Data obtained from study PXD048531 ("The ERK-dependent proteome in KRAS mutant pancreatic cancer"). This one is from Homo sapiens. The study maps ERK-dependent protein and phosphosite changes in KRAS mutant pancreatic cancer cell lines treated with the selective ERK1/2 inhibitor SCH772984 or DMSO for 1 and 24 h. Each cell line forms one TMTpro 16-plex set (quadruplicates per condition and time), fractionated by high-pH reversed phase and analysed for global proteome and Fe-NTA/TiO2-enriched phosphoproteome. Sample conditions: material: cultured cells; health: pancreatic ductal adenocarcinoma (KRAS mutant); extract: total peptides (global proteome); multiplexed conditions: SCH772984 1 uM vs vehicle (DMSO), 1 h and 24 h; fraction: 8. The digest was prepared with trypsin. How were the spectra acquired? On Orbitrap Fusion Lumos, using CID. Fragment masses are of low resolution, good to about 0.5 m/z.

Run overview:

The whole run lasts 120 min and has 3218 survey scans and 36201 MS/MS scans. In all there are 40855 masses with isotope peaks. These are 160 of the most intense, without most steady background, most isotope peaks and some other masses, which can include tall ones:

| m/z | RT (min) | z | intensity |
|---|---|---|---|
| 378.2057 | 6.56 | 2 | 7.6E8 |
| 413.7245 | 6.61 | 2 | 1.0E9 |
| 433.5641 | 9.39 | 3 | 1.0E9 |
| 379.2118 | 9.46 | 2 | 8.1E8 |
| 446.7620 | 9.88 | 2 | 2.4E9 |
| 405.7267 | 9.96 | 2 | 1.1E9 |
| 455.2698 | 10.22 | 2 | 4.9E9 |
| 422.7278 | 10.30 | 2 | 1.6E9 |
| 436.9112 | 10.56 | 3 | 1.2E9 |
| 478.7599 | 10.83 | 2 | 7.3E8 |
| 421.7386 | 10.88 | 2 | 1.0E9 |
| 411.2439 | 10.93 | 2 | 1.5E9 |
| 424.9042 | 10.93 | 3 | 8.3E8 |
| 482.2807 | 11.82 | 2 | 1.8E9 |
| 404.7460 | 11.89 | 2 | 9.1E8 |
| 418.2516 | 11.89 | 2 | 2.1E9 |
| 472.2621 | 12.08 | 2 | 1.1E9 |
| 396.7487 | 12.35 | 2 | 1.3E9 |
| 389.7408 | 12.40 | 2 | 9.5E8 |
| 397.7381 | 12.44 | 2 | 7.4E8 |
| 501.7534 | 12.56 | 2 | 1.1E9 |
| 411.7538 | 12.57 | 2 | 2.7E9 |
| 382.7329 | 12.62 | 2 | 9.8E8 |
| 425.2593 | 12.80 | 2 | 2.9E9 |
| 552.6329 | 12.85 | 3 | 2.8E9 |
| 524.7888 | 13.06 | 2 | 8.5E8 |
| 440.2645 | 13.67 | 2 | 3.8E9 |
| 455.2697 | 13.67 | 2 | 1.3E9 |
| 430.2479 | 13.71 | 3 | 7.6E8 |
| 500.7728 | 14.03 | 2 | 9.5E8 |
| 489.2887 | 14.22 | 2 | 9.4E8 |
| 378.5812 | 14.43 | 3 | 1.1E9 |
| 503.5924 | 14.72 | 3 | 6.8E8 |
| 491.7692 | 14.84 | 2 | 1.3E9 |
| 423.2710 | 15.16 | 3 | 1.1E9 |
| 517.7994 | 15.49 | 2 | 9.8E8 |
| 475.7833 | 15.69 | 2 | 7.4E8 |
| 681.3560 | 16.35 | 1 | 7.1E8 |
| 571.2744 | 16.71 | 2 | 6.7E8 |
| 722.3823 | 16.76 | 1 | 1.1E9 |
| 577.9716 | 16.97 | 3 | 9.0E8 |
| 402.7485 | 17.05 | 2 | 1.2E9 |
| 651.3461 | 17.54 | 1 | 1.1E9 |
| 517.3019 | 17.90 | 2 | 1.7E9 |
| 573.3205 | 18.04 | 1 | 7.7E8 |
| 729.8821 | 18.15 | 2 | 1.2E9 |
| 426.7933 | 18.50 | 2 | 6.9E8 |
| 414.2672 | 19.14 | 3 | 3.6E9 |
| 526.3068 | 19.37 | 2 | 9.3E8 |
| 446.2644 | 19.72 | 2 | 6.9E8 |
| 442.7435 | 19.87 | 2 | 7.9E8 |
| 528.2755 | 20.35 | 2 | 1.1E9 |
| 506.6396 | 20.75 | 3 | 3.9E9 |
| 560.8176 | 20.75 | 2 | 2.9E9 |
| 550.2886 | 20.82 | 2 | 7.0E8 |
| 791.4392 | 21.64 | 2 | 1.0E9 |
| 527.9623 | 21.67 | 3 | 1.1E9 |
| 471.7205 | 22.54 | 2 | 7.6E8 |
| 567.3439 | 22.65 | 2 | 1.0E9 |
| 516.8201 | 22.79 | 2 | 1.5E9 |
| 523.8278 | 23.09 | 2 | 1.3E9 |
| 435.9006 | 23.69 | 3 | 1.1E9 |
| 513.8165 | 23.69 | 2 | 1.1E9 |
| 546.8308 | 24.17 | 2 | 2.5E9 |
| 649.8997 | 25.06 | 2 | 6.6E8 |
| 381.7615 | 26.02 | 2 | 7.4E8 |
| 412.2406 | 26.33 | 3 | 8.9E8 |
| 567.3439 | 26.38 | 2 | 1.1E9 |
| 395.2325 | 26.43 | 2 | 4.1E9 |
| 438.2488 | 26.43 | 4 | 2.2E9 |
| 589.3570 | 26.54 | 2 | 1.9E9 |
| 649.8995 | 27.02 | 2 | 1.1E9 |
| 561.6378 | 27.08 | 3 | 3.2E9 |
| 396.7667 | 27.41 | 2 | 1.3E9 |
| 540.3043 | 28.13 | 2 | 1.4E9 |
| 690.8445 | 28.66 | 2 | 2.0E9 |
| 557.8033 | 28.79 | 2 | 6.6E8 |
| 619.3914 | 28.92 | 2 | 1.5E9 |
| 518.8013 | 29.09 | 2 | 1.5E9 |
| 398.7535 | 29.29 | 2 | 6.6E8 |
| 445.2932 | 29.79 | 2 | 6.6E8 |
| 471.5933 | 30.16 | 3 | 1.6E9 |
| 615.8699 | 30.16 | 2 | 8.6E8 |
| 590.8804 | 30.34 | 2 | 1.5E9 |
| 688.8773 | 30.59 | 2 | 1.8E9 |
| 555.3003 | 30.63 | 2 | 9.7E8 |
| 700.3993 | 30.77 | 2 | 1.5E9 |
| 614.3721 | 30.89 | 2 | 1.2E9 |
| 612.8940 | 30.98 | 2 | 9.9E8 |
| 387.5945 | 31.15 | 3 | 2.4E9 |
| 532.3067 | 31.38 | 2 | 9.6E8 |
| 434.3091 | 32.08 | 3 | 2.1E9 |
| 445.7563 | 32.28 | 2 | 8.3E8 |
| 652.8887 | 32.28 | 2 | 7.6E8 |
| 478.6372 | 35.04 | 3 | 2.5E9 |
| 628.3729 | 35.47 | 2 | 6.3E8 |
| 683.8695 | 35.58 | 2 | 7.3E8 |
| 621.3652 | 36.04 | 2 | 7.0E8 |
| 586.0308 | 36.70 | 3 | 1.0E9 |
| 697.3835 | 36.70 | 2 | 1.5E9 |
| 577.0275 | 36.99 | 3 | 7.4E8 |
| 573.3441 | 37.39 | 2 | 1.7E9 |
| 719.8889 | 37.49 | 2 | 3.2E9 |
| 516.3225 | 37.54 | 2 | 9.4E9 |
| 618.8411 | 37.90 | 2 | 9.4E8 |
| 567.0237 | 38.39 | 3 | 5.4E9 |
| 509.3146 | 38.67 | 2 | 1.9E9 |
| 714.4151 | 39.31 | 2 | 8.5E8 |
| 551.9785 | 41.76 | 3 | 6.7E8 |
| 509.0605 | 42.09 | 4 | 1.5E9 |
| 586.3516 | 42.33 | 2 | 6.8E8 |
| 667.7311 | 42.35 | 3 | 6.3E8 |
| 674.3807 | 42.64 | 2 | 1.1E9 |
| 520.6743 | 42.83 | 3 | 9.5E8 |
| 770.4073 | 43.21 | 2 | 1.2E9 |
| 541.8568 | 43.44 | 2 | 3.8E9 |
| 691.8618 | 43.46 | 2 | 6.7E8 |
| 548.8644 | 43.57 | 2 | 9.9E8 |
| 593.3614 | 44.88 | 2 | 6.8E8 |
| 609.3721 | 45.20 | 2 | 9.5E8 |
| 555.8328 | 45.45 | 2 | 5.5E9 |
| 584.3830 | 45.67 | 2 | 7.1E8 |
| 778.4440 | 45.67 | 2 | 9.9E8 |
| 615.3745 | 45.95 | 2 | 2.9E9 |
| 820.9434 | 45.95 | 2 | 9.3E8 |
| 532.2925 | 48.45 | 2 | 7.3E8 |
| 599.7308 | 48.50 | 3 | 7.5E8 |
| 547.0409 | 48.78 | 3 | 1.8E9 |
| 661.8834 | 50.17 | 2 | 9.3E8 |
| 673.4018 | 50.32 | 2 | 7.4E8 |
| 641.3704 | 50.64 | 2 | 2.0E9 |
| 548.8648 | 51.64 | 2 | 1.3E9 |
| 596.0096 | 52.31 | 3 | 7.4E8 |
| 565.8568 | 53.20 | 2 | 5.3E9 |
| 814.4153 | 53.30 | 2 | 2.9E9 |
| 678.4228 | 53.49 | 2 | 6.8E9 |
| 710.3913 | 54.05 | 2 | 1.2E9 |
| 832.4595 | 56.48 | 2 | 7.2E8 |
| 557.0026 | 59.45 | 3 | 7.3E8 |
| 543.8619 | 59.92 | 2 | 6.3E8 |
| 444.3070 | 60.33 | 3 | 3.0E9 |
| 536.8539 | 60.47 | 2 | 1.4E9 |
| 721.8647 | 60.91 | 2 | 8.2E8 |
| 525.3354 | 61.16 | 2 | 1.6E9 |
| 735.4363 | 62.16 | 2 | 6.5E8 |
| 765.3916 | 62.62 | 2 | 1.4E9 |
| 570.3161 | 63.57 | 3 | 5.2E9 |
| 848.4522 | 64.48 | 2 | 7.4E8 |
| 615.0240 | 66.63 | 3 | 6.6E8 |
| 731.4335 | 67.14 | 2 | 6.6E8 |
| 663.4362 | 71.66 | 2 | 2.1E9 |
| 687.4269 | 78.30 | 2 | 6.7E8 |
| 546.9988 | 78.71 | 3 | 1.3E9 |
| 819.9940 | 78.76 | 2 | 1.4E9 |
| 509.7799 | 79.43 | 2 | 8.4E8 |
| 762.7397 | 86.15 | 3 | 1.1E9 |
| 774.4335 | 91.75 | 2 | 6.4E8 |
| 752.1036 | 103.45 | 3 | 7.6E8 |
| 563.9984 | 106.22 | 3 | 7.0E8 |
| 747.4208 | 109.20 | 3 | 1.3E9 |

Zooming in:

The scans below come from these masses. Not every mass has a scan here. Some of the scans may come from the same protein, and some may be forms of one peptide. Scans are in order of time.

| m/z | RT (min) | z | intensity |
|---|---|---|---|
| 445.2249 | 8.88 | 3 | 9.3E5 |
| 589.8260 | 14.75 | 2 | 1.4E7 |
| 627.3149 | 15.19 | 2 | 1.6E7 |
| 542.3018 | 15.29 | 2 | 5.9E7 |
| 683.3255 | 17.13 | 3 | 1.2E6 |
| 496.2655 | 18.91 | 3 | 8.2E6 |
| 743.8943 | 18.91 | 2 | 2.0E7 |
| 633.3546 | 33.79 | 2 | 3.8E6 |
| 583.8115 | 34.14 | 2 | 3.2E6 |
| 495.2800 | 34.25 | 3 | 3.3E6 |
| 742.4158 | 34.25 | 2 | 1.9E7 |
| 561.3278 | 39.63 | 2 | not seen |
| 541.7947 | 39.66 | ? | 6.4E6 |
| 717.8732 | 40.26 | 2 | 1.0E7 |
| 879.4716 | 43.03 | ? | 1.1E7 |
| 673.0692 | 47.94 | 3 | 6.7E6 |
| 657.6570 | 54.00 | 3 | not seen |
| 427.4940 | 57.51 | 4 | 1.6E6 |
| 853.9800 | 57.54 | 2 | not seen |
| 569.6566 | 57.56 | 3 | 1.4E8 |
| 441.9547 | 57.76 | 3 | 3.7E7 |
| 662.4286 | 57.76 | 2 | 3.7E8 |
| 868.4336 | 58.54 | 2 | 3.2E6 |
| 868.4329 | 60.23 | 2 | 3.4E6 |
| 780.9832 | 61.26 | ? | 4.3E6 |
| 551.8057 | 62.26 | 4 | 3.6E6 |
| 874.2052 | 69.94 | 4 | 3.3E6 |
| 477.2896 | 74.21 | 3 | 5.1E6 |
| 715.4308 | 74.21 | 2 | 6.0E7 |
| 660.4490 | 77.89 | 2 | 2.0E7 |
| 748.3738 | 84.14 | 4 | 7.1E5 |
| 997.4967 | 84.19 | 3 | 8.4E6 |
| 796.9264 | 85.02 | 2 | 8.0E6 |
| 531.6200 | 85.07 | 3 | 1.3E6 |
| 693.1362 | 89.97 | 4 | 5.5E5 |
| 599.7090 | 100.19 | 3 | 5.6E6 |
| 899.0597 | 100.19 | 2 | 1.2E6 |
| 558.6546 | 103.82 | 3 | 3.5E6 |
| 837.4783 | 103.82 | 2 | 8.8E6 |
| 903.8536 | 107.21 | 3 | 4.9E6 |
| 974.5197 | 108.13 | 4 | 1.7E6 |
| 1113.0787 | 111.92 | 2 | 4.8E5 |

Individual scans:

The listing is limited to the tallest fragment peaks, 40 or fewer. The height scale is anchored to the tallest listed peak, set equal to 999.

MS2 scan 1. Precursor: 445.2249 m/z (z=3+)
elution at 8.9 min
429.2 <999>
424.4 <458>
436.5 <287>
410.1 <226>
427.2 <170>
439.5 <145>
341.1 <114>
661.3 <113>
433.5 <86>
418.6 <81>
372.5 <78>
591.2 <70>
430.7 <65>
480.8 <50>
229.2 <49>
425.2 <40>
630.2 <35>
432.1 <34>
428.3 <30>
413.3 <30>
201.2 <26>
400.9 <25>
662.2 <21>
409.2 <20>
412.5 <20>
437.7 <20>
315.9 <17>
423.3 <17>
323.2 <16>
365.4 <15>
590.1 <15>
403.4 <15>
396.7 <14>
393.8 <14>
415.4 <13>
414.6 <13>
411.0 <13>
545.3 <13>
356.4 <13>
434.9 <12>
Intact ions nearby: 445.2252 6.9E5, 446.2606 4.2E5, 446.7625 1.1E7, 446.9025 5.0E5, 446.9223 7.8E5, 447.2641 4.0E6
Interpreted peaks: 429.2 b6-H2O++, 439.5 p-H2O+++, 591.2 b3, 630.2 y5
Proposed peptide: [+304.2071]-GNDLGNM[+15.9949]HR
Probability: 75%

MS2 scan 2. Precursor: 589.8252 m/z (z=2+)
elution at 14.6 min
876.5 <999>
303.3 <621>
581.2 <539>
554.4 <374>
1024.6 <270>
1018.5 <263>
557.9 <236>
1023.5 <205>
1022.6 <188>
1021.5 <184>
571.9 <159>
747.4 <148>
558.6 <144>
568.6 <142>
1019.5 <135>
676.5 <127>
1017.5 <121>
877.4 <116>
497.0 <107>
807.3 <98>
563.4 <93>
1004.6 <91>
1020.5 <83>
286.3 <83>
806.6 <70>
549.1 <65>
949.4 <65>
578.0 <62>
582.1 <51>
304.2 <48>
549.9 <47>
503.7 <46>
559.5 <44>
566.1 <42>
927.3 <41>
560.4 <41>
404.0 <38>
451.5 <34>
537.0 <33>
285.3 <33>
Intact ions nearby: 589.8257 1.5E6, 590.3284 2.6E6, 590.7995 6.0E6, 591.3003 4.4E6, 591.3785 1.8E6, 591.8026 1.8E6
Interpreted peaks: 285.3 y2-H2O, 286.3 y2-NH3, 303.3 y2, 563.4 b3, 581.2 p-H2O++, 676.5 b4, 747.4 b5, 876.5 b6, 877.4 b6 isotope, 1004.6 b7
Proposed peptide: [+304.2071]-GNSLAEQR
Probability: 95%

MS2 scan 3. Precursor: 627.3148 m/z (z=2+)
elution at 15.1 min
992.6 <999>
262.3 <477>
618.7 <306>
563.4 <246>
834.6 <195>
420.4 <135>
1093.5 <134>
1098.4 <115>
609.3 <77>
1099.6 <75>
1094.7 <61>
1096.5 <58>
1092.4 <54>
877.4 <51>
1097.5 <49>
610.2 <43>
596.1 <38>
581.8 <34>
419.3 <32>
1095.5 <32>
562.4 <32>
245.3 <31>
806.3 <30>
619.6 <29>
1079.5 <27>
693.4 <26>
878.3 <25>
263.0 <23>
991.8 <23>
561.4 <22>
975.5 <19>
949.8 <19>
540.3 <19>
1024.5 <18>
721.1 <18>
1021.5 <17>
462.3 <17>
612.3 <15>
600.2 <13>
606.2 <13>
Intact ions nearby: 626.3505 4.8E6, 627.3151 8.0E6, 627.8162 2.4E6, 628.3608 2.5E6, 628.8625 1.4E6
Interpreted peaks: 262.3 y2, 419.3 b1, 561.4 y5, 618.7 p-H2O++, 693.4 b3, 806.3 b4, 877.4 b5, 878.3 b5 isotope, 975.5 b6-NH3, 992.6 b6, 1079.5 b7
Proposed peptide: [+304.2071]-NNC[+57.0215]LADSR
Probability: 99%

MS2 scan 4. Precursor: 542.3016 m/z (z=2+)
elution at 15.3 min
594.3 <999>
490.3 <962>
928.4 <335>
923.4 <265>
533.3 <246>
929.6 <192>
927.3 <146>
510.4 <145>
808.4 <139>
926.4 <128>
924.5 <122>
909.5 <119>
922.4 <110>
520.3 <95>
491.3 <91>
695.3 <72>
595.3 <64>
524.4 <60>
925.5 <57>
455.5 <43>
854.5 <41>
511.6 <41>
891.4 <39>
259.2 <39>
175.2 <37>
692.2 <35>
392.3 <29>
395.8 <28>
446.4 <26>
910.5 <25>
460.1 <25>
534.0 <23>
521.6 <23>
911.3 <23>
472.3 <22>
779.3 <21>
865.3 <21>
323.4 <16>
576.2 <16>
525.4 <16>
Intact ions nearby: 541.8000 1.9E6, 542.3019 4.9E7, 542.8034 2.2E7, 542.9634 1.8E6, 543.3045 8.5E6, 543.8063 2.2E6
Interpreted peaks: 175.2 y1, 259.2 y2-NH3, 392.3 b1, 472.3 y4-H2O, 490.3 y4, 491.3 y4 isotope, 533.3 p-H2O++, 576.2 b3-H2O, 594.3 b3, 595.3 b3 isotope, 692.2 y6, 695.3 b4, 808.4 b5, 891.4 b6-H2O, 909.5 b6, 910.5 b6 isotope
Proposed peptide: [+304.2071]-SSDTLTR
Probability: 99%

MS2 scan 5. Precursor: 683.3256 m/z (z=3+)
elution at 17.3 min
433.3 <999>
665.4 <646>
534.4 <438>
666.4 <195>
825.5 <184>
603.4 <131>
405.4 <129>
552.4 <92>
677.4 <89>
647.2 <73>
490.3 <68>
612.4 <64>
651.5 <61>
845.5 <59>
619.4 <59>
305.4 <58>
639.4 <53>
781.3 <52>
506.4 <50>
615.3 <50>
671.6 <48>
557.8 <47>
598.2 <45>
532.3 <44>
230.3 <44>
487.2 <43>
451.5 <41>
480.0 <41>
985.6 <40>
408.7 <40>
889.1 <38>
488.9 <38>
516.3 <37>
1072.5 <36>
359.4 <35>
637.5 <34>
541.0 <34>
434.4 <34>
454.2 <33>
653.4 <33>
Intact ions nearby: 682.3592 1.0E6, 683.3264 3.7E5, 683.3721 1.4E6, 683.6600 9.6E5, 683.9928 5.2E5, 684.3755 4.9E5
Interpreted peaks: 359.4 y3, 408.7 b5++, 487.2 y4, 488.9 b6++, 532.3 b7++, 598.2 y5-NH3, 603.4 b8-H2O++, 612.4 b8++, 615.3 y5, 677.4 p-H2O+++, 781.3 b11++, 825.5 y7, 845.5 b12++, 889.1 b13++, 985.6 y8, 1072.5 y9
Proposed peptide: [+304.2071]-GHTESC[+57.0215]SC[+57.0215]PLQQSPR
Probability: 99%

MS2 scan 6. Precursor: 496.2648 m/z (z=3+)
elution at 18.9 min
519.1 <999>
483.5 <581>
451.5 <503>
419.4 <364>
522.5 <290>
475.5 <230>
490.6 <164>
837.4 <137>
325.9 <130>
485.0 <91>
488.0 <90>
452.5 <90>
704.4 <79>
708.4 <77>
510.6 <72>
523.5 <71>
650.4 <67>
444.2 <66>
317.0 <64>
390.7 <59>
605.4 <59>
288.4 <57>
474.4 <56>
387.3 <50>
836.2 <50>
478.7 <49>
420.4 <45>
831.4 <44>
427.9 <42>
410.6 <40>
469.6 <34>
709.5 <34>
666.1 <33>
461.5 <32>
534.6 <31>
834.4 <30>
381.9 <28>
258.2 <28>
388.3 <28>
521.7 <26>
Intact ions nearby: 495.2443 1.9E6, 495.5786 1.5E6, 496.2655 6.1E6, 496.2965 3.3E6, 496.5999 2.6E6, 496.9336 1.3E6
Interpreted peaks: 325.9 y3++, 419.4 b4++, 451.5 y1, 452.5 y1 isotope, 483.5 b5++, 490.6 p-H2O+++, 519.1 b6++, 522.5 y2, 523.5 y2 isotope, 534.6 y6++, 650.4 y3, 708.4 b3, 709.5 b3 isotope, 837.4 b4
Proposed peptide: [+304.2071]-DC[+57.0215]QEQAK[+304.2071]
Probability: 99%

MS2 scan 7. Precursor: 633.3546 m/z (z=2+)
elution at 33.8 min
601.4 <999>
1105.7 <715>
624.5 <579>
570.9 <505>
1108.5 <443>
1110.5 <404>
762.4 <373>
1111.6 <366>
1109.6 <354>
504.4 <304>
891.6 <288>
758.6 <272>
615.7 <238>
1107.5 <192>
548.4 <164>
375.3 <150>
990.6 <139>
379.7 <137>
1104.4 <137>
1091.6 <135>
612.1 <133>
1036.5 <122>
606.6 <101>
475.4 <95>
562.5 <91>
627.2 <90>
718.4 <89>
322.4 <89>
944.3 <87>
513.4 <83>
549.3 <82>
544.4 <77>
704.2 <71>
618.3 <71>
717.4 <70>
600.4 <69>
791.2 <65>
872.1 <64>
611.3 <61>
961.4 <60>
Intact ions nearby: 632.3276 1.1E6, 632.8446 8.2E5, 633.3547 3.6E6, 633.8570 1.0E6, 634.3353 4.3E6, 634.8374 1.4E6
Interpreted peaks: 375.3 y3, 475.4 b2, 504.4 y4, 544.4 b3-H2O, 562.5 b3, 624.5 p-H2O++, 762.4 b5, 891.6 b6, 990.6 b7, 1091.6 b8
Proposed peptide: [+304.2071]-GLSAEEVTR
Probability: 99%

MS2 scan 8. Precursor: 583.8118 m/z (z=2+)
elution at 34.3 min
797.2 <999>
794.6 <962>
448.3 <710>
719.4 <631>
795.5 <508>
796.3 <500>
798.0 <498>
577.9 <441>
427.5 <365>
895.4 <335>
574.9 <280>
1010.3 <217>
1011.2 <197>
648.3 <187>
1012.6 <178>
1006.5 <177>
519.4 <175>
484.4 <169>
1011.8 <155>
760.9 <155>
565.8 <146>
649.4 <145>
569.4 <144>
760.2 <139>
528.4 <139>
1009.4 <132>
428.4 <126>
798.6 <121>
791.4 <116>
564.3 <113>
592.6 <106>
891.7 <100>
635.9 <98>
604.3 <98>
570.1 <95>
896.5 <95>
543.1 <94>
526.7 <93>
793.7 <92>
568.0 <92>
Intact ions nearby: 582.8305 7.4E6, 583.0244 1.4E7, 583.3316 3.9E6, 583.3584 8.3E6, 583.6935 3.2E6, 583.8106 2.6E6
Interpreted peaks: none made
Proposed peptide: unassigned

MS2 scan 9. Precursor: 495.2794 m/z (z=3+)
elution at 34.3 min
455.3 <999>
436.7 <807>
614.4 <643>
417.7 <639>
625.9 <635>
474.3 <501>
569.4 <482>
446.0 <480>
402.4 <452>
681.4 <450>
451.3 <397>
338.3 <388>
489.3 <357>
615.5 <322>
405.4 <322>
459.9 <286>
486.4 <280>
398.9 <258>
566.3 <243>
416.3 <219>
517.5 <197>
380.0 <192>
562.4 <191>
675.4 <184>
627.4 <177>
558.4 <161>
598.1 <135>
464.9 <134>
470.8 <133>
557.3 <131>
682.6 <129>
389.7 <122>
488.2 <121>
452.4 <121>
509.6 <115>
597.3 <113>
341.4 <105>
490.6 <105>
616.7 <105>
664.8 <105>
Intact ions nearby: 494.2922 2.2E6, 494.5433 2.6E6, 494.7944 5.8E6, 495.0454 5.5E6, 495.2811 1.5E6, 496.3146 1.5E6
Interpreted peaks: 341.4 y3++, 402.4 b4++, 405.4 y4++, 451.3 y1, 452.4 y1 isotope, 459.9 b5++, 489.3 p-H2O+++, 517.5 b6++ or y6-H2O++, 562.4 b2, 566.3 y2, 675.4 b3, 681.4 y3
Proposed peptide: [+304.2071]-QELQDDK[+304.2071]
Probability: 99%

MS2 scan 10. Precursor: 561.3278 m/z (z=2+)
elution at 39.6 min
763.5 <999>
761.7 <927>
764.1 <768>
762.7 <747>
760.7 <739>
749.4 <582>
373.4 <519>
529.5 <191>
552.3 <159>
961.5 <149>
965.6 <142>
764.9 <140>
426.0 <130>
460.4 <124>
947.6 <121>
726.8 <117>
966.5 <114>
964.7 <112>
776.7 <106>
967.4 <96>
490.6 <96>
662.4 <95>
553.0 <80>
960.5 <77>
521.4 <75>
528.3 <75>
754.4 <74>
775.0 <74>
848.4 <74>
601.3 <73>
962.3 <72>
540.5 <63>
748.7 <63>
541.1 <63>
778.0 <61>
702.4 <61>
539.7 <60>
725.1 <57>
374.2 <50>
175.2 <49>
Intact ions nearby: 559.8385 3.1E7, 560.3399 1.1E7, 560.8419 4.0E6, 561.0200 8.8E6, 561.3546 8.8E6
Interpreted peaks: 175.2 y1, 373.4 y3, 374.2 y3 isotope, 521.4 b2, 552.3 p-H2O++, 601.3 y5, 749.4 b4, 848.4 b5, 947.6 b6
Proposed peptide: [+304.2071]-SELDVVR
Probability: 80%

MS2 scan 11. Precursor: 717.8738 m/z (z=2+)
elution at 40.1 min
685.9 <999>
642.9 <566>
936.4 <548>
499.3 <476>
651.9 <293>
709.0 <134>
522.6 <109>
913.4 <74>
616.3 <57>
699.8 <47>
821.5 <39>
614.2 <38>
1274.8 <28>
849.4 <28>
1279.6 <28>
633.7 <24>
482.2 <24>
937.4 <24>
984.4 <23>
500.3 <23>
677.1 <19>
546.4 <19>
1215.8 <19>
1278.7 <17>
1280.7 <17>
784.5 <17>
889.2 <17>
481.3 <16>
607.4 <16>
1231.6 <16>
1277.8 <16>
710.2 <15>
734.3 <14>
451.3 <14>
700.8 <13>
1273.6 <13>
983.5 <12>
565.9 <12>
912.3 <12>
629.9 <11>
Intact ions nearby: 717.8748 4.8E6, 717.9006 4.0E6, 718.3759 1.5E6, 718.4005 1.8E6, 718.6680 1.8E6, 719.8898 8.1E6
Interpreted peaks: 482.2 y5-NH3, 499.3 y5, 500.3 y5 isotope, 614.2 y6, 709.0 p-H2O++, 821.5 b6, 936.4 b7, 937.4 b7 isotope, 1274.8 a11
Proposed peptide: [+304.2071]-GIASTSDPPTAN
Probability: 99%

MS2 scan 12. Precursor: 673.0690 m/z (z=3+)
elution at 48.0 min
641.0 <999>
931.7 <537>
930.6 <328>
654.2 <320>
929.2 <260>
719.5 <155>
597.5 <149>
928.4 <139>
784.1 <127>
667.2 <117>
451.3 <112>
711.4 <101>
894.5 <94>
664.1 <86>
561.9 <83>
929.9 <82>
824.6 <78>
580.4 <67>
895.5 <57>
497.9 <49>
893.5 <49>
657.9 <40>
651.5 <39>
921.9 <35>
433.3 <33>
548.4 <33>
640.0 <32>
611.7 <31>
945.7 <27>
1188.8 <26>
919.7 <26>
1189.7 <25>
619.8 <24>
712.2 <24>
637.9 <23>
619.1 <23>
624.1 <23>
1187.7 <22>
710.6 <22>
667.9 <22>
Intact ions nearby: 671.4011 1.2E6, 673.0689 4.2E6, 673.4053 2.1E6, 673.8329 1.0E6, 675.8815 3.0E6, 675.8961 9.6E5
Interpreted peaks: 451.3 y1, 497.9 b3++, 561.9 b4++, 580.4 y2, 597.5 b5++, 641.0 y8++, 654.2 b6++, 667.2 p-H2O+++, 710.6 b7-H2O++, 711.4 y3, 712.2 y3 isotope, 719.5 b7++, 784.1 b8++, 824.6 y4
Proposed peptide: [+304.2071]-K[+304.2071]QEQALMEK[+304.2071]
Probability: 99%

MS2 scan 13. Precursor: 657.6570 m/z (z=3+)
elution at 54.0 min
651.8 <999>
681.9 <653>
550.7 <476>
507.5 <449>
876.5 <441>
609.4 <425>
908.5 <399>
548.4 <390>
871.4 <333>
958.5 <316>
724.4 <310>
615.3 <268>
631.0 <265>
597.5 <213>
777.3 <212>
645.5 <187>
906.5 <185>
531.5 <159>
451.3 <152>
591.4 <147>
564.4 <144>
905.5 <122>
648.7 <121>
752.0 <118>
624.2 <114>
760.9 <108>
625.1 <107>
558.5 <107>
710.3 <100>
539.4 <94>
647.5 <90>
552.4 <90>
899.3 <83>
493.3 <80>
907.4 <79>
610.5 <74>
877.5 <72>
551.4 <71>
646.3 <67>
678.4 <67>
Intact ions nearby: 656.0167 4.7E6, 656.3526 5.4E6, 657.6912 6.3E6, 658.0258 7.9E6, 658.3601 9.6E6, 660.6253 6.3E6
Interpreted peaks: 451.3 y1, 550.7 b7++, 552.4 y2, 591.4 y3-H2O, 609.4 y3, 610.5 y3 isotope, 615.3 b8-H2O++, 624.2 b8++, 651.8 p-H2O+++, 681.9 b9++, 710.3 y10++ or b10++, 724.4 y4, 752.0 b11-H2O++, 760.9 b11++, 871.4 y5
Proposed peptide: [+304.2071]-C[+57.0215]SSMAVC[+57.0215]FDGTK[+304.2071]
Probability: 90%

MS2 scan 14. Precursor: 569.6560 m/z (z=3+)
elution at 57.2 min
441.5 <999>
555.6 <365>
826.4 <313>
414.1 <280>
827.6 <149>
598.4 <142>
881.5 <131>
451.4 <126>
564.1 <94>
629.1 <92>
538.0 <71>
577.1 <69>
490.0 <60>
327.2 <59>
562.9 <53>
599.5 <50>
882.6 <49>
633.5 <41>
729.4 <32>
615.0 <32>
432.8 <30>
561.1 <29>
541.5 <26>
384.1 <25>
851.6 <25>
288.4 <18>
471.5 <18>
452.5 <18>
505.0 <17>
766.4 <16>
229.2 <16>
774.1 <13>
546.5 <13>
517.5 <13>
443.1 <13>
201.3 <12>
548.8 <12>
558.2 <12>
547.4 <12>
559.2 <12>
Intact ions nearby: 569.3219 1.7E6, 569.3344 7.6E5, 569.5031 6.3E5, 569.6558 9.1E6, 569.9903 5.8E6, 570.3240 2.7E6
Interpreted peaks: 384.1 b4++, 414.1 y4++, 441.5 b5++, 451.4 y1, 452.5 y1 isotope, 490.0 b6++, 555.6 b7++, 564.1 p-H2O+++, 577.1 y7++, 598.4 y2, 599.5 y2 isotope, 629.1 b8++, 633.5 y8++, 729.4 y3, 826.4 y4, 827.6 y4 isotope, 881.5 b5, 882.6 b5 isotope
Proposed peptide: [+304.2071]-HLPNDPMFK[+304.2071]
Probability: 99%

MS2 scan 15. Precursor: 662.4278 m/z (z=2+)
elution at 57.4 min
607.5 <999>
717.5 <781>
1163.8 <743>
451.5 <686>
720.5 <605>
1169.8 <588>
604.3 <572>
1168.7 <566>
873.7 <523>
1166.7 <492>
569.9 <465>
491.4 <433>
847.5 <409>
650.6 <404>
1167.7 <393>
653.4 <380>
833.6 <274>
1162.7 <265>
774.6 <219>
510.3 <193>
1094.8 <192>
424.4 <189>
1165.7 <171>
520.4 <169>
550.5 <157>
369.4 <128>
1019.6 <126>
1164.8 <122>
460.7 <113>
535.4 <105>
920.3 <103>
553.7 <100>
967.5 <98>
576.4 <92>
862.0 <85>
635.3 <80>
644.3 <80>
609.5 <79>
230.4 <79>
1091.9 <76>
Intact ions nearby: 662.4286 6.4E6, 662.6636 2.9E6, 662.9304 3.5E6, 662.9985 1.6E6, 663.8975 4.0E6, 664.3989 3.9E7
Interpreted peaks: 451.5 y1, 491.4 b2, 550.5 y2, 576.4 a3, 604.3 b3, 607.5 y3, 653.4 p-H2O++, 717.5 b4, 720.5 y4, 774.6 b5, 833.6 y5, 873.7 b6
Proposed peptide: [+304.2071]-GEIIGVK[+304.2071]
Probability: 99%

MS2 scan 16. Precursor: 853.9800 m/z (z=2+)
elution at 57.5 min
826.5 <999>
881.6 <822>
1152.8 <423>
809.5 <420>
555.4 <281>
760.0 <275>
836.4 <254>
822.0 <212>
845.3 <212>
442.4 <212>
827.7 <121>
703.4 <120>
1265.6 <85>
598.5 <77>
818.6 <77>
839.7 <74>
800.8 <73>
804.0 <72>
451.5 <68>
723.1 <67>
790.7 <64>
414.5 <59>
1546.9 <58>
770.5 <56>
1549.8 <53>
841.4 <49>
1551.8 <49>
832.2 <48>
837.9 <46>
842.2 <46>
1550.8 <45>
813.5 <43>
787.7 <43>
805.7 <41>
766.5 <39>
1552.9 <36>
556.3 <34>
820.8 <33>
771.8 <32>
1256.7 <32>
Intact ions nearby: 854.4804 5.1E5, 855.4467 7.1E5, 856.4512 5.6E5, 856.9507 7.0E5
Same neutral mass as scan 14, in a different charge state and at about the same time. Shared peaks include scan 14's b5, y1, y2 and y4.
Interpreted peaks: 414.5 a1, 442.4 b1, 451.5 y1, 555.4 b2, 556.3 b2 isotope, 598.5 y2, 766.5 b4, 809.5 y4-NH3, 826.5 y4, 845.3 p-H2O++, 881.6 b5, 1152.8 y7, 1256.7 b8, 1265.6 y8
Proposed peptide: [+304.2071]-HLPNDPMFK[+304.2071]
Probability: 99%

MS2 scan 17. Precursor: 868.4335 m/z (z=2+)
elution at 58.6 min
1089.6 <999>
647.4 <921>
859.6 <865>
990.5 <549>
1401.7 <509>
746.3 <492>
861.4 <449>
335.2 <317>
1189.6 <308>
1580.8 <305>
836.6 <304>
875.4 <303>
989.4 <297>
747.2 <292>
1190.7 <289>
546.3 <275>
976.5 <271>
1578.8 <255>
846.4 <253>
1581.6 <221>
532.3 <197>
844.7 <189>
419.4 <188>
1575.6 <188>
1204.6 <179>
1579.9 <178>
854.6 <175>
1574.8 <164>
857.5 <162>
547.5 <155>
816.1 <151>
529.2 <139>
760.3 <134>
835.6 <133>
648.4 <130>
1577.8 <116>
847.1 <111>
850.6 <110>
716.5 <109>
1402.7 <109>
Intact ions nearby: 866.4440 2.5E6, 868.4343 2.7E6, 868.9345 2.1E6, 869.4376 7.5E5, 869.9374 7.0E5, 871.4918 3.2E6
Interpreted peaks: 335.2 y2, 419.4 b1, 529.2 y4-NH3, 532.3 b2, 546.3 y4, 647.4 y5 or b3, 746.3 y6, 747.2 y6 isotope, 760.3 b4, 857.5 b5-H2O, 859.6 p-H2O++, 861.4 y7, 875.4 b5, 976.5 y8, 990.5 b6, 1089.6 y9 or b7, 1204.6 y10, 1401.7 b10, 1402.7 b10 isotope
Proposed peptide: [+304.2071]-NIDIN[+0.9840]DVTPNC[+57.0215]R
Probability: 80%
Other candidates: [+304.2071]-NIDINDVTPN[+0.9840]C[+57.0215]R [20%]

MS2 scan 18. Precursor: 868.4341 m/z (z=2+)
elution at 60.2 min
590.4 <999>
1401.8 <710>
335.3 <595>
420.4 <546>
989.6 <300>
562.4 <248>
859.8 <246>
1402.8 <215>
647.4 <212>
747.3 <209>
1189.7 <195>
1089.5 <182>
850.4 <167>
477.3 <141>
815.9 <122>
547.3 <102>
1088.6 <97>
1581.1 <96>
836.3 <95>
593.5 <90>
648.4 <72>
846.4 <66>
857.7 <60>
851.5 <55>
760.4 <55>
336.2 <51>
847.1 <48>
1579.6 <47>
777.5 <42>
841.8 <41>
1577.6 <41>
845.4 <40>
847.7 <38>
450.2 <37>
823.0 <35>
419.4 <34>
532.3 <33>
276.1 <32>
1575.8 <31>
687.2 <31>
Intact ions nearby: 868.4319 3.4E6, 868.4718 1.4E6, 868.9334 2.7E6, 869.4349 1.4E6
Interpreted peaks: 335.3 y2, 419.4 b1, 450.2 y3, 532.3 b2, 547.3 y4, 647.4 b3, 747.3 y6, 760.4 b4, 845.4 y7-NH3, 846.4 a5, 857.7 b5-NH3, 859.8 p-H2O++, 989.6 b6, 1088.6 b7, 1089.5 y9, 1189.7 b8, 1401.8 b10, 1402.8 b10 isotope
Proposed peptide: [+304.2071]-NIDINDVTPN[+0.9840]C[+57.0215]R
Probability: 99%

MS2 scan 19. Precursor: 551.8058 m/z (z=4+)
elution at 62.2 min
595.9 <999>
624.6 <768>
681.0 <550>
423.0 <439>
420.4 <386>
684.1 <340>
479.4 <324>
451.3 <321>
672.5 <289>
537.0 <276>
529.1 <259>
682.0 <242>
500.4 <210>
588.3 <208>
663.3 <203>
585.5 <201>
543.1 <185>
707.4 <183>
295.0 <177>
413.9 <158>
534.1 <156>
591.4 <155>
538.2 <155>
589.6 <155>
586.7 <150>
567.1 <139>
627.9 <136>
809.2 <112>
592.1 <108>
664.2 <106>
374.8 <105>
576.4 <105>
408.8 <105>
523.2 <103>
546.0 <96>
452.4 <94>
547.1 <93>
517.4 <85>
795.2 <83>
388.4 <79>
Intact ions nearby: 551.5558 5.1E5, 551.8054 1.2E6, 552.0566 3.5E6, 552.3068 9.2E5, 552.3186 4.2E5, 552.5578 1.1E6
Interpreted peaks: 374.8 y3++, 420.4 b1, 423.0 b5++, 451.3 y1, 452.4 y1 isotope, 479.4 b6++, 517.4 y6++, 537.0 b7++, 567.1 y7++, 588.3 y2, 595.9 y13+++, 624.6 y8++, 681.0 y9++, 707.4 b4, 809.2 b12++
Proposed peptide: [+304.2071]-DISSHLDVTALC[+57.0215]HK[+304.2071]
Probability: 99%

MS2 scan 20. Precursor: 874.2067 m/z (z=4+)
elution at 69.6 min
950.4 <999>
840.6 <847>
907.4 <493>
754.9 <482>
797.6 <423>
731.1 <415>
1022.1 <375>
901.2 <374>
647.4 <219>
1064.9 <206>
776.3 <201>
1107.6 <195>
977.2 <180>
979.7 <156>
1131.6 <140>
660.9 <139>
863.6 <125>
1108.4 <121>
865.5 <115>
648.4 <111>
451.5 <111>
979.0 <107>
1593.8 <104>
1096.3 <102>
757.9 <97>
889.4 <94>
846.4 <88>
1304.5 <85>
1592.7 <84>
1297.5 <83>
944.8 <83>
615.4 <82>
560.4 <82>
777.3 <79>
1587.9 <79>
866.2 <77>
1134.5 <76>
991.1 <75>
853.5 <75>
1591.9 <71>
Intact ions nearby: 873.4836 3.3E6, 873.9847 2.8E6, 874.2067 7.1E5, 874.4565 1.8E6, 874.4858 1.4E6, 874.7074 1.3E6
Interpreted peaks: 560.4 y4, 647.4 y5, 648.4 y5 isotope, 660.9 b9++ or b14+++, 731.1 b16+++, 754.9 b17+++, 757.9 y13++, 776.3 y6, 777.3 y6 isotope, 797.6 b18+++, 840.6 b19+++, 846.4 b12++, 889.4 y7, 979.0 b23+++, 1064.9 b25+++, 1107.6 b7-NH3 or b26+++, 1131.6 b17++, 1304.5 y11
Proposed peptide: [+304.2071]-RAPLRPEVPEIQEC[+57.0215]PIAQESLESQEQR
Probability: 99%

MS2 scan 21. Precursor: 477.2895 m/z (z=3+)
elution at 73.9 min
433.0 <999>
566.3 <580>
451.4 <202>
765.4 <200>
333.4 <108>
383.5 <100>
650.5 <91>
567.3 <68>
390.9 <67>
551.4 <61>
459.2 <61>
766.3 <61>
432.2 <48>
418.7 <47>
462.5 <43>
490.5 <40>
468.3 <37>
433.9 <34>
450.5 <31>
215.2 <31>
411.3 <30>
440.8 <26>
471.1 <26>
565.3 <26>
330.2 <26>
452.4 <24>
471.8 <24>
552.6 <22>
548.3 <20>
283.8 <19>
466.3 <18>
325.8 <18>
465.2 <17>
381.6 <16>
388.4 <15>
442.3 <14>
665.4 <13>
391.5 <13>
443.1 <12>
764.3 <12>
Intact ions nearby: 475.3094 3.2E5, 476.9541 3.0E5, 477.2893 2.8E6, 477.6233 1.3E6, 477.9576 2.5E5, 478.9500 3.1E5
Interpreted peaks: 333.4 y3++, 383.5 b4++, 390.9 y4++, 433.0 b5++, 451.4 y1, 452.4 y1 isotope, 548.3 y2-H2O, 551.4 b2, 566.3 y2, 567.3 y2 isotope, 650.5 b3, 665.4 y3, 765.4 b4, 766.3 b4 isotope
Proposed peptide: [+304.2071]-FVVDVDK[+304.2071]
Probability: 99%

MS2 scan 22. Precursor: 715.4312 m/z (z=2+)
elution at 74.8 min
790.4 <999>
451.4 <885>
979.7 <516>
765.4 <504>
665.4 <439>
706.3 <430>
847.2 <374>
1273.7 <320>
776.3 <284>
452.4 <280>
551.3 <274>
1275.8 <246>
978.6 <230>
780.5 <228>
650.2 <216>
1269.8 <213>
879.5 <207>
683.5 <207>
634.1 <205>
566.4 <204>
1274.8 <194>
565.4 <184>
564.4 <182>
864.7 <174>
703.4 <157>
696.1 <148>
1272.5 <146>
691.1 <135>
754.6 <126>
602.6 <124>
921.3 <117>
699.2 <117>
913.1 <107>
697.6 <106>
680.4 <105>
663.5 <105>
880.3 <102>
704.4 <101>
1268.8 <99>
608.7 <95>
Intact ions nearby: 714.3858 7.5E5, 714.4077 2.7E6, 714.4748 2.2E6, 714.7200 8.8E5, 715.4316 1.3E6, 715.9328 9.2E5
The same neutral mass as scan 21, at another charge. Shared peaks include that scan's b2, b4, y1, y2 and y3.
Interpreted peaks: 451.4 y1, 551.3 b2, 566.4 y2, 665.4 y3, 706.3 p-H2O++, 765.4 b4, 780.5 y4, 864.7 b5, 879.5 y5, 880.3 y5 isotope, 978.6 y6, 979.7 b6
Proposed peptide: [+304.2071]-FVVDVDK[+304.2071]
Probability: 99%

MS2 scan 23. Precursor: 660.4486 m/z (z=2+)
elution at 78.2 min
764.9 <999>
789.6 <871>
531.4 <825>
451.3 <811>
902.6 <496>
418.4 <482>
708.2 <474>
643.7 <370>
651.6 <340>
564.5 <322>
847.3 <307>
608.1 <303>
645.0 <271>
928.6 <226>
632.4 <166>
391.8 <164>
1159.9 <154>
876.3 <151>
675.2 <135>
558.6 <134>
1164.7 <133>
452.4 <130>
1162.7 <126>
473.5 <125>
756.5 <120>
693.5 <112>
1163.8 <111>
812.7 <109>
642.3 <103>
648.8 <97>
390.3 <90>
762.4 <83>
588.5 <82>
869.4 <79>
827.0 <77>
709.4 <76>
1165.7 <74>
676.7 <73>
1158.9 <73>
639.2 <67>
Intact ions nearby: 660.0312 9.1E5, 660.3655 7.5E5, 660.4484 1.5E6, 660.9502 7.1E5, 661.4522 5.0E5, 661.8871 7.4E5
Interpreted peaks: 390.3 a1, 418.4 b1, 451.3 y1, 452.4 y1 isotope, 531.4 b2, 564.5 y2, 588.5 b3, 651.6 p-H2O++, 756.5 b5, 789.6 y5, 869.4 b6, 902.6 y6
Proposed peptide: [+304.2071]-LLGAPLK[+304.2071]
Probability: 30%
Other candidates: [+304.2071]-LIGAPLK[+304.2071] [30%]

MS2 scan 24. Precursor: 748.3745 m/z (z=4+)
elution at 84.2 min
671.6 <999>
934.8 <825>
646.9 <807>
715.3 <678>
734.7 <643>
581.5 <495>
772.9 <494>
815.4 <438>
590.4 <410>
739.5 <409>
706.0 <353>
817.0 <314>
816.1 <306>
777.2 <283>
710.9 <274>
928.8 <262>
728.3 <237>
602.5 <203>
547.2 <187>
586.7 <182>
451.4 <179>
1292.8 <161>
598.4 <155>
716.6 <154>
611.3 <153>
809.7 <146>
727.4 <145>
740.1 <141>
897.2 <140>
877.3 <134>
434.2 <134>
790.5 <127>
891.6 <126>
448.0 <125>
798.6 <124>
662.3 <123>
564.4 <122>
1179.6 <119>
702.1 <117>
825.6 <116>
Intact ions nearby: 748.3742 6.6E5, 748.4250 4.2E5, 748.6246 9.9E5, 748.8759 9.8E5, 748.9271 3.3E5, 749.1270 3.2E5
Interpreted peaks: 434.2 b3, 448.0 y5++, 451.4 y1, 547.2 b4, 598.4 y2, 602.5 y14+++, 662.3 b5, 671.6 y9++ or b12-H2O++, 715.3 b13-H2O++ or y10++, 734.7 y18+++, 772.9 b14-H2O++ or y11++, 777.2 y19+++, 790.5 b6, 816.1 y12++, 825.6 b15++, 877.3 b7, 891.6 y22+++, 934.8 y23+++
Proposed peptide: [+42.0106]-M[+15.9949]EDLDQSPLVSSSDSPPRPQPAFK[+304.2071]
Probability: 99%

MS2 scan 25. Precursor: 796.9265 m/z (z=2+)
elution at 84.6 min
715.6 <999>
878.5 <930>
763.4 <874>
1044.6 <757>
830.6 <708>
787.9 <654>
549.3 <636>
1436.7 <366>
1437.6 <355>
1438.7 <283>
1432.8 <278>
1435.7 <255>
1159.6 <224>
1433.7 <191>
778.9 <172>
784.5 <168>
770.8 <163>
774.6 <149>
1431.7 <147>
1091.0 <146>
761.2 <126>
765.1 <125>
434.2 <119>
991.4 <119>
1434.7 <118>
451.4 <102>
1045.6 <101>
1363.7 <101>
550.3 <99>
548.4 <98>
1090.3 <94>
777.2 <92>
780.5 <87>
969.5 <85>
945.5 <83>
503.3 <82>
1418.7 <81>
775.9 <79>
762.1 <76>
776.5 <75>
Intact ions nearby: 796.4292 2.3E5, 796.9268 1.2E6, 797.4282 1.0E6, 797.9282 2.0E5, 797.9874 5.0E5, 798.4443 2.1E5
Interpreted peaks: 434.2 b1, 503.3 y4, 549.3 b2, 550.3 b2 isotope, 715.6 y6, 763.4 b4, 787.9 p-H2O++, 830.6 y7, 878.5 b5, 945.5 y8, 991.4 b6, 1044.6 y9, 1045.6 y9 isotope, 1159.6 y10, 1418.7 b10
Proposed peptide: [+304.2071]-EDVDDLVSQLR
Probability: 99%

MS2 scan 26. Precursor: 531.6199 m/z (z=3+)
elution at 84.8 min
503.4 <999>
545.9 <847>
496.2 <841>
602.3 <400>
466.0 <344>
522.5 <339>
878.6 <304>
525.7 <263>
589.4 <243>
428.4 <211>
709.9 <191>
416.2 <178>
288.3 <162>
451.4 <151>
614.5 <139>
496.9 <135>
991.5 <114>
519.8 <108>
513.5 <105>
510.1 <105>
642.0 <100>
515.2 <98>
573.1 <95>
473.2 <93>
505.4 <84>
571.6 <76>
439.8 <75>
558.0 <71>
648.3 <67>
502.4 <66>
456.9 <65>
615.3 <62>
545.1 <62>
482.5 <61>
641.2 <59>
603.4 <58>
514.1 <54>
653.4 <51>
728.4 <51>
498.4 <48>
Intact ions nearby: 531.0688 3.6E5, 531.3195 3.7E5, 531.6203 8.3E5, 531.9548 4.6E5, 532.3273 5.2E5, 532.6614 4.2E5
The same neutral mass as scan 25, in a different charge state and at about the same time. Shared peaks include that scan's b5, b6 and y4.
Interpreted peaks: 288.3 y2, 416.2 y3, 439.8 b5++, 473.2 y8++, 496.2 b6++, 503.4 y4, 522.5 y9++, 525.7 p-H2O+++, 545.9 b7++, 589.4 b8++, 602.3 y5, 603.4 y5 isotope, 648.3 b3, 653.4 b9++, 709.9 b10++, 878.6 b5, 991.5 b6
Proposed peptide: [+304.2071]-EDVDDLVSQLR
Probability: 99%

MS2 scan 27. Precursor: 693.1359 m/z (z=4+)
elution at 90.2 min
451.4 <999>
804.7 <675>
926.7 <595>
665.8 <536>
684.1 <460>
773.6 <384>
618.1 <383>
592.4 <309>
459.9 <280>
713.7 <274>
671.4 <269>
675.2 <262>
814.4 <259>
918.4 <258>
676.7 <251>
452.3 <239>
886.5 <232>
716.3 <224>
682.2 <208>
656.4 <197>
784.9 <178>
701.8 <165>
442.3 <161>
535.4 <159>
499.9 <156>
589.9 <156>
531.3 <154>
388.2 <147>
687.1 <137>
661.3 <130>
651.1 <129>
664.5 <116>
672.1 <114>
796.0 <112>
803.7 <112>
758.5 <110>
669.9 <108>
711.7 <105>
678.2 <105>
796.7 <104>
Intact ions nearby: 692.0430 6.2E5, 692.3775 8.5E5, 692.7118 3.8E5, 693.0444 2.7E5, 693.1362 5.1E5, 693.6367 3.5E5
Interpreted peaks: 442.3 y2++, 451.4 y1, 452.3 y1 isotope, 531.3 b2, 535.4 y4++, 589.9 b7++, 592.4 y5++, 618.1 y10+++, 669.9 b8++, 716.3 y7++, 758.5 b4, 784.9 y14+++ or b10-H2O++, 796.7 y8++, 886.5 b12++, 918.4 b5, 926.7 y10++
Proposed peptide: [+304.2071]-ILLNC[+57.0215]PYC[+57.0215]TFNADK[+304.2071]K[+304.2071]
Probability: 99%

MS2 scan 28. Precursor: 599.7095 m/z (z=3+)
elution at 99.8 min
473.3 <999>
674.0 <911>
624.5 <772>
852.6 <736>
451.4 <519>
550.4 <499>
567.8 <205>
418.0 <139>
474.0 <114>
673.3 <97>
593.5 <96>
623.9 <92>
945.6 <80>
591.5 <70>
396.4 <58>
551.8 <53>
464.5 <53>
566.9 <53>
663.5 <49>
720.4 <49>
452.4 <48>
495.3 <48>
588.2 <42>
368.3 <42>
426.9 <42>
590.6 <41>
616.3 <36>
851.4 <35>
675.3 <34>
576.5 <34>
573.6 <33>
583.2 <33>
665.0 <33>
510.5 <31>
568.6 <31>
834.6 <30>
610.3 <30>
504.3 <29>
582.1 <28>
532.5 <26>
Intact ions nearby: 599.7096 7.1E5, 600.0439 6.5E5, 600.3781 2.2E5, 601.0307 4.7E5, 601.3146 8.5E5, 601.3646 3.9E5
Interpreted peaks: 418.0 b5-H2O++, 426.9 b5++, 451.4 y1, 452.4 y1 isotope, 473.3 y6++, 550.4 y2, 567.8 b8++, 573.6 y8++, 624.5 b9++, 663.5 y3, 674.0 b10++, 720.4 y4, 834.6 b5-H2O, 852.6 b5, 945.6 y6
Proposed peptide: [+304.2071]-SFLTVPQGLVK[+304.2071]
Probability: 99%

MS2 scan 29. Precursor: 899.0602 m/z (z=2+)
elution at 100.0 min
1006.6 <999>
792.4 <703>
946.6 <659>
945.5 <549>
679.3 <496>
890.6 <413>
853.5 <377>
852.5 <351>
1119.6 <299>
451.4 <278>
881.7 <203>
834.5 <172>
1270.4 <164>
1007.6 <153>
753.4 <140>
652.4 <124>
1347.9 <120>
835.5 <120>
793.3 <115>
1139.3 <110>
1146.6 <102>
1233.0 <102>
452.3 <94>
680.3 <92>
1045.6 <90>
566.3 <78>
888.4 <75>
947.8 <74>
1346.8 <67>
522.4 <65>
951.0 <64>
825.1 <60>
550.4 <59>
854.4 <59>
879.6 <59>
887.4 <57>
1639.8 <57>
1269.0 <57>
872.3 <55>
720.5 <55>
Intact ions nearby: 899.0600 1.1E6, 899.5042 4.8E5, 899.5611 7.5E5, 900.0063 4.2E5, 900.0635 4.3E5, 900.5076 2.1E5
The same neutral mass as scan 28, at another charge and at about the same time. Recurring here: that scan's b5, y1, y2, y4 and y6.
Interpreted peaks: 451.4 y1, 452.3 y1 isotope, 550.4 y2, 652.4 b3, 720.5 y4, 753.4 b4, 834.5 b5-H2O, 852.5 b5, 945.5 y6, 1346.8 b10
Proposed peptide: [+304.2071]-SFLTVPQGLVK[+304.2071]
Probability: 99%

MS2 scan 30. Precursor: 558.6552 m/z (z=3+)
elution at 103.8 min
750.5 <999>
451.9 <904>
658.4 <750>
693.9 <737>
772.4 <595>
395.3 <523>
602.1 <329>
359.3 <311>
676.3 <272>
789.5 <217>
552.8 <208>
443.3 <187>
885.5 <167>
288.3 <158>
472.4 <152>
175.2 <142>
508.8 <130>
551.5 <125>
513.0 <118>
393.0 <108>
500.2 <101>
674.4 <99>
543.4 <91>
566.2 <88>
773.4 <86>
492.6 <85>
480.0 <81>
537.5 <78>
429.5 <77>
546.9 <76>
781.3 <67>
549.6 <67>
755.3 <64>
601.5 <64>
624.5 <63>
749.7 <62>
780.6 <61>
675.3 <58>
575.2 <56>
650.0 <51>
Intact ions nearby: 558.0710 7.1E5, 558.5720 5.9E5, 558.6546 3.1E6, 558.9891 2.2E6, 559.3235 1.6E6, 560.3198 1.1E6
Interpreted peaks: 175.2 y1, 288.3 y2, 359.3 y3, 395.3 b5++, 451.9 b6++, 472.4 y4, 508.8 b7++, 543.4 y5, 552.8 p-H2O+++, 566.2 b8++, 602.1 b9++, 658.4 y6 or b10++, 676.3 b4, 693.9 b11++, 750.5 b12++, 772.4 y7, 773.4 y7 isotope, 789.5 b5, 885.5 y8
Proposed peptide: [+304.2071]-DAANLLNDALAIR
Probability: 99%

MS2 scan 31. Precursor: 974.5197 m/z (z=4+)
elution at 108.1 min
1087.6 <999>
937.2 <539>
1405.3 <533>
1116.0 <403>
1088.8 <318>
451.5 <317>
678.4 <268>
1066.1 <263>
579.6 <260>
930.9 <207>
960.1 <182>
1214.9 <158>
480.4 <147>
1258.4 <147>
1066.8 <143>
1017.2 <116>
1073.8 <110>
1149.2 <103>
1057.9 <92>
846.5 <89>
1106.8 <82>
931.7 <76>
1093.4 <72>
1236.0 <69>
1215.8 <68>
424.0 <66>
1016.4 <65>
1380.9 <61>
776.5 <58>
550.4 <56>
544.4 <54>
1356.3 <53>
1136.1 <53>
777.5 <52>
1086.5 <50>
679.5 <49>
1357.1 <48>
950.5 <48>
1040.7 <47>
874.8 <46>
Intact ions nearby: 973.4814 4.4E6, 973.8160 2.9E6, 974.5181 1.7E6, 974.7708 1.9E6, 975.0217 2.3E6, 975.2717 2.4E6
Interpreted peaks: 451.5 y1, 480.4 b6++, 579.6 y2, 678.4 y3, 679.5 y3 isotope, 846.5 b5, 1087.6 b7, 1088.8 b7 isotope, 1214.9 y19++, 1258.4 y20++, 1356.3 y22++, 1380.9 b10
Proposed peptide: [+304.2071]-SPPMELQPPVSPQQSEC[+57.0215]NPVGALQELVVQK[+304.2071]
Probability: 90%

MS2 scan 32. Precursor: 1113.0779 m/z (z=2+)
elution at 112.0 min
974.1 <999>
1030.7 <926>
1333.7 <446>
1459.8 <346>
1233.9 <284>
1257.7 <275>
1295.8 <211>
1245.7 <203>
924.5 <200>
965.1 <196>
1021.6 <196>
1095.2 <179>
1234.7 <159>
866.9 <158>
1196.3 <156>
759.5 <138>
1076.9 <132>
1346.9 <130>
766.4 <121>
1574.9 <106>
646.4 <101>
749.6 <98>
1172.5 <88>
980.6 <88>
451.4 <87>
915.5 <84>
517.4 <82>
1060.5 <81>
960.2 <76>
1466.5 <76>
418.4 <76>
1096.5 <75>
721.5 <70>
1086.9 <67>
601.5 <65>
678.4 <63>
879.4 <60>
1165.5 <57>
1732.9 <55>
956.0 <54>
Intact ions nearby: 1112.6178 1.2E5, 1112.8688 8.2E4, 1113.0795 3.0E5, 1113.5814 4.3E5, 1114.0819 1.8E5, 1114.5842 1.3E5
Interpreted peaks: 418.4 b1, 517.4 b2, 646.4 b3, 759.5 b4, 766.4 y7, 879.4 y8, 980.6 y9, 1060.5 b7, 1165.5 y11, 1245.7 b9, 1459.8 b11, 1466.5 y14, 1574.9 b12, 1732.9 b14
Proposed peptide: [+304.2071]-IVEIGDENATLDGTDVLF
Probability: 99%

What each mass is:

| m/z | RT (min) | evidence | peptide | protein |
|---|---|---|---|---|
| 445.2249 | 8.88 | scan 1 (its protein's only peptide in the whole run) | [+304.2071]-GNDLGNM[+15.9949]HR (uncertain) | MTIF3, if the peptide is right (rests on one peptide) |
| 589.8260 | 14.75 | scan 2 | [+304.2071]-GNSLAEQR | TOM1L2 |
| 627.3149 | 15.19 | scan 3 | [+304.2071]-NNC[+57.0215]LADSR | KLC1 (or a close relative) |
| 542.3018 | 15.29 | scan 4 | [+304.2071]-SSDTLTR | PDE5A (or a close relative) |
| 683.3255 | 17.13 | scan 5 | [+304.2071]-GHTESC[+57.0215]SC[+57.0215]PLQQSPR | PDE5A |
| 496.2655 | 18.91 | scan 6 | [+304.2071]-DC[+57.0215]QEQAK[+304.2071] | TPR |
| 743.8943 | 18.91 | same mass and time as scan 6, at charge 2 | [+304.2071]-DC[+57.0215]QEQAK[+304.2071] | TPR |
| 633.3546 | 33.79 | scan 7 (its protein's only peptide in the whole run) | [+304.2071]-GLSAEEVTR | MAFF (rests on one peptide) |
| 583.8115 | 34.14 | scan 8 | unknown | - |
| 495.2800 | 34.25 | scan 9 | [+304.2071]-QELQDDK[+304.2071] | TPR |
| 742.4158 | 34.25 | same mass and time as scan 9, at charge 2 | [+304.2071]-QELQDDK[+304.2071] | TPR |
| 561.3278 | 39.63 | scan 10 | [+304.2071]-SELDVVR (uncertain) | TOM1L2, if the peptide is right |
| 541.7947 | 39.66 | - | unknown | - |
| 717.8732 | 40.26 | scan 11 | [+304.2071]-GIASTSDPPTAN | TPR |
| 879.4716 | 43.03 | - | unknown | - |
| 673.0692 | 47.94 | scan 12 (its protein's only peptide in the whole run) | [+304.2071]-K[+304.2071]QEQALMEK[+304.2071] | FMNL2 (rests on one peptide) |
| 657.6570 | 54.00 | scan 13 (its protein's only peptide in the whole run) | [+304.2071]-C[+57.0215]SSMAVC[+57.0215]FDGTK[+304.2071] | RLF (rests on one peptide) |
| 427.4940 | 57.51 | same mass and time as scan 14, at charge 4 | [+304.2071]-HLPNDPMFK[+304.2071] | CS |
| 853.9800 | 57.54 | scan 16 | [+304.2071]-HLPNDPMFK[+304.2071] | CS |
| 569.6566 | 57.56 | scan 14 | [+304.2071]-HLPNDPMFK[+304.2071] | CS |
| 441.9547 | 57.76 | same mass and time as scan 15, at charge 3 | [+304.2071]-GEIIGVK[+304.2071] | PPA1 |
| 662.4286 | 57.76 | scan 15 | [+304.2071]-GEIIGVK[+304.2071] | PPA1 |
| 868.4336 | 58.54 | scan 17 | [+304.2071]-NIDIN[+0.9840]DVTPNC[+57.0215]R (site uncertain) | PSMC5 |
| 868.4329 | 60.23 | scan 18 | [+304.2071]-NIDINDVTPN[+0.9840]C[+57.0215]R | PSMC5 |
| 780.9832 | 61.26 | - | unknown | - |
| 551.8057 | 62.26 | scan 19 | [+304.2071]-DISSHLDVTALC[+57.0215]HK[+304.2071] | PDE5A |
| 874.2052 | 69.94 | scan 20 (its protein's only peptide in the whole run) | [+304.2071]-RAPLRPEVPEIQEC[+57.0215]PIAQESLESQEQR | GEMIN7 (rests on one peptide) |
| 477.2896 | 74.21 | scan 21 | [+304.2071]-FVVDVDK[+304.2071] | PSMC5 |
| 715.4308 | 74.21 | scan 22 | [+304.2071]-FVVDVDK[+304.2071] | PSMC5 |
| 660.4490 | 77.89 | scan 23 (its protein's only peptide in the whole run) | [+304.2071]-LLGAPLK[+304.2071] (only a guess) | FHOD1 (or a close relative), if the peptide is right (rests on one peptide) |
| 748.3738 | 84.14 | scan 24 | [+42.0106]-M[+15.9949]EDLDQSPLVSSSDSPPRPQPAFK[+304.2071] | RTN4 |
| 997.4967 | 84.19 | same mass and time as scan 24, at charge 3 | [+42.0106]-M[+15.9949]EDLDQSPLVSSSDSPPRPQPAFK[+304.2071] | RTN4 |
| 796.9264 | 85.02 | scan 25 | [+304.2071]-EDVDDLVSQLR | TPR |
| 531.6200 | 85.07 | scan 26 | [+304.2071]-EDVDDLVSQLR | TPR |
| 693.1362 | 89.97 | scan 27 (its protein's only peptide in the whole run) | [+304.2071]-ILLNC[+57.0215]PYC[+57.0215]TFNADK[+304.2071]K[+304.2071] | ADNP (rests on one peptide) |
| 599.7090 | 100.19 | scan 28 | [+304.2071]-SFLTVPQGLVK[+304.2071] | GLMN |
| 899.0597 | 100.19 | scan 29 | [+304.2071]-SFLTVPQGLVK[+304.2071] | GLMN |
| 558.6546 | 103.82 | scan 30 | [+304.2071]-DAANLLNDALAIR | KLC1 (or a close relative) |
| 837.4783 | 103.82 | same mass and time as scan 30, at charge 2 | [+304.2071]-DAANLLNDALAIR | KLC1 (or a close relative) |
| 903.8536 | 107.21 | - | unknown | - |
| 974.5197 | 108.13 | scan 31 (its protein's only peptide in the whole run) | [+304.2071]-SPPMELQPPVSPQQSEC[+57.0215]NPVGALQELVVQK[+304.2071] | TARBP2 (rests on one peptide) |
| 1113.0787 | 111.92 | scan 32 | [+304.2071]-IVEIGDENATLDGTDVLF | DDAH2 |

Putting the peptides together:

- Scans 3 and 30: 2 peptides of Isoform J of Kinesin light chain 1 (KLC1, Q07866-4). These scans cover residues 273-285 and 619-626 of its 637 residues. Each could also come from a close relative.
- Scans 4, 5 and 19: 3 peptides of cGMP-specific 3',5'-cyclic phosphodiesterase (PDE5A, O76074). These scans cover residues 74-88, 158-171 and 394-400 of its 875 residues. 1 of the peptides could also come from a close relative.
- Scans 6, 9, 11, 25 and 26: 4 peptides of Nucleoprotein TPR (TPR, P12270). These scans cover residues 932-942, 1016-1022, 1067-1073 and 1657-1668 of its 2363 residues.
- Scans 17, 18, 21 and 22: 2 peptides of 26S proteasome regulatory subunit 8 (PSMC5, P62195). These scans cover residues 95-113 of its 406 residues.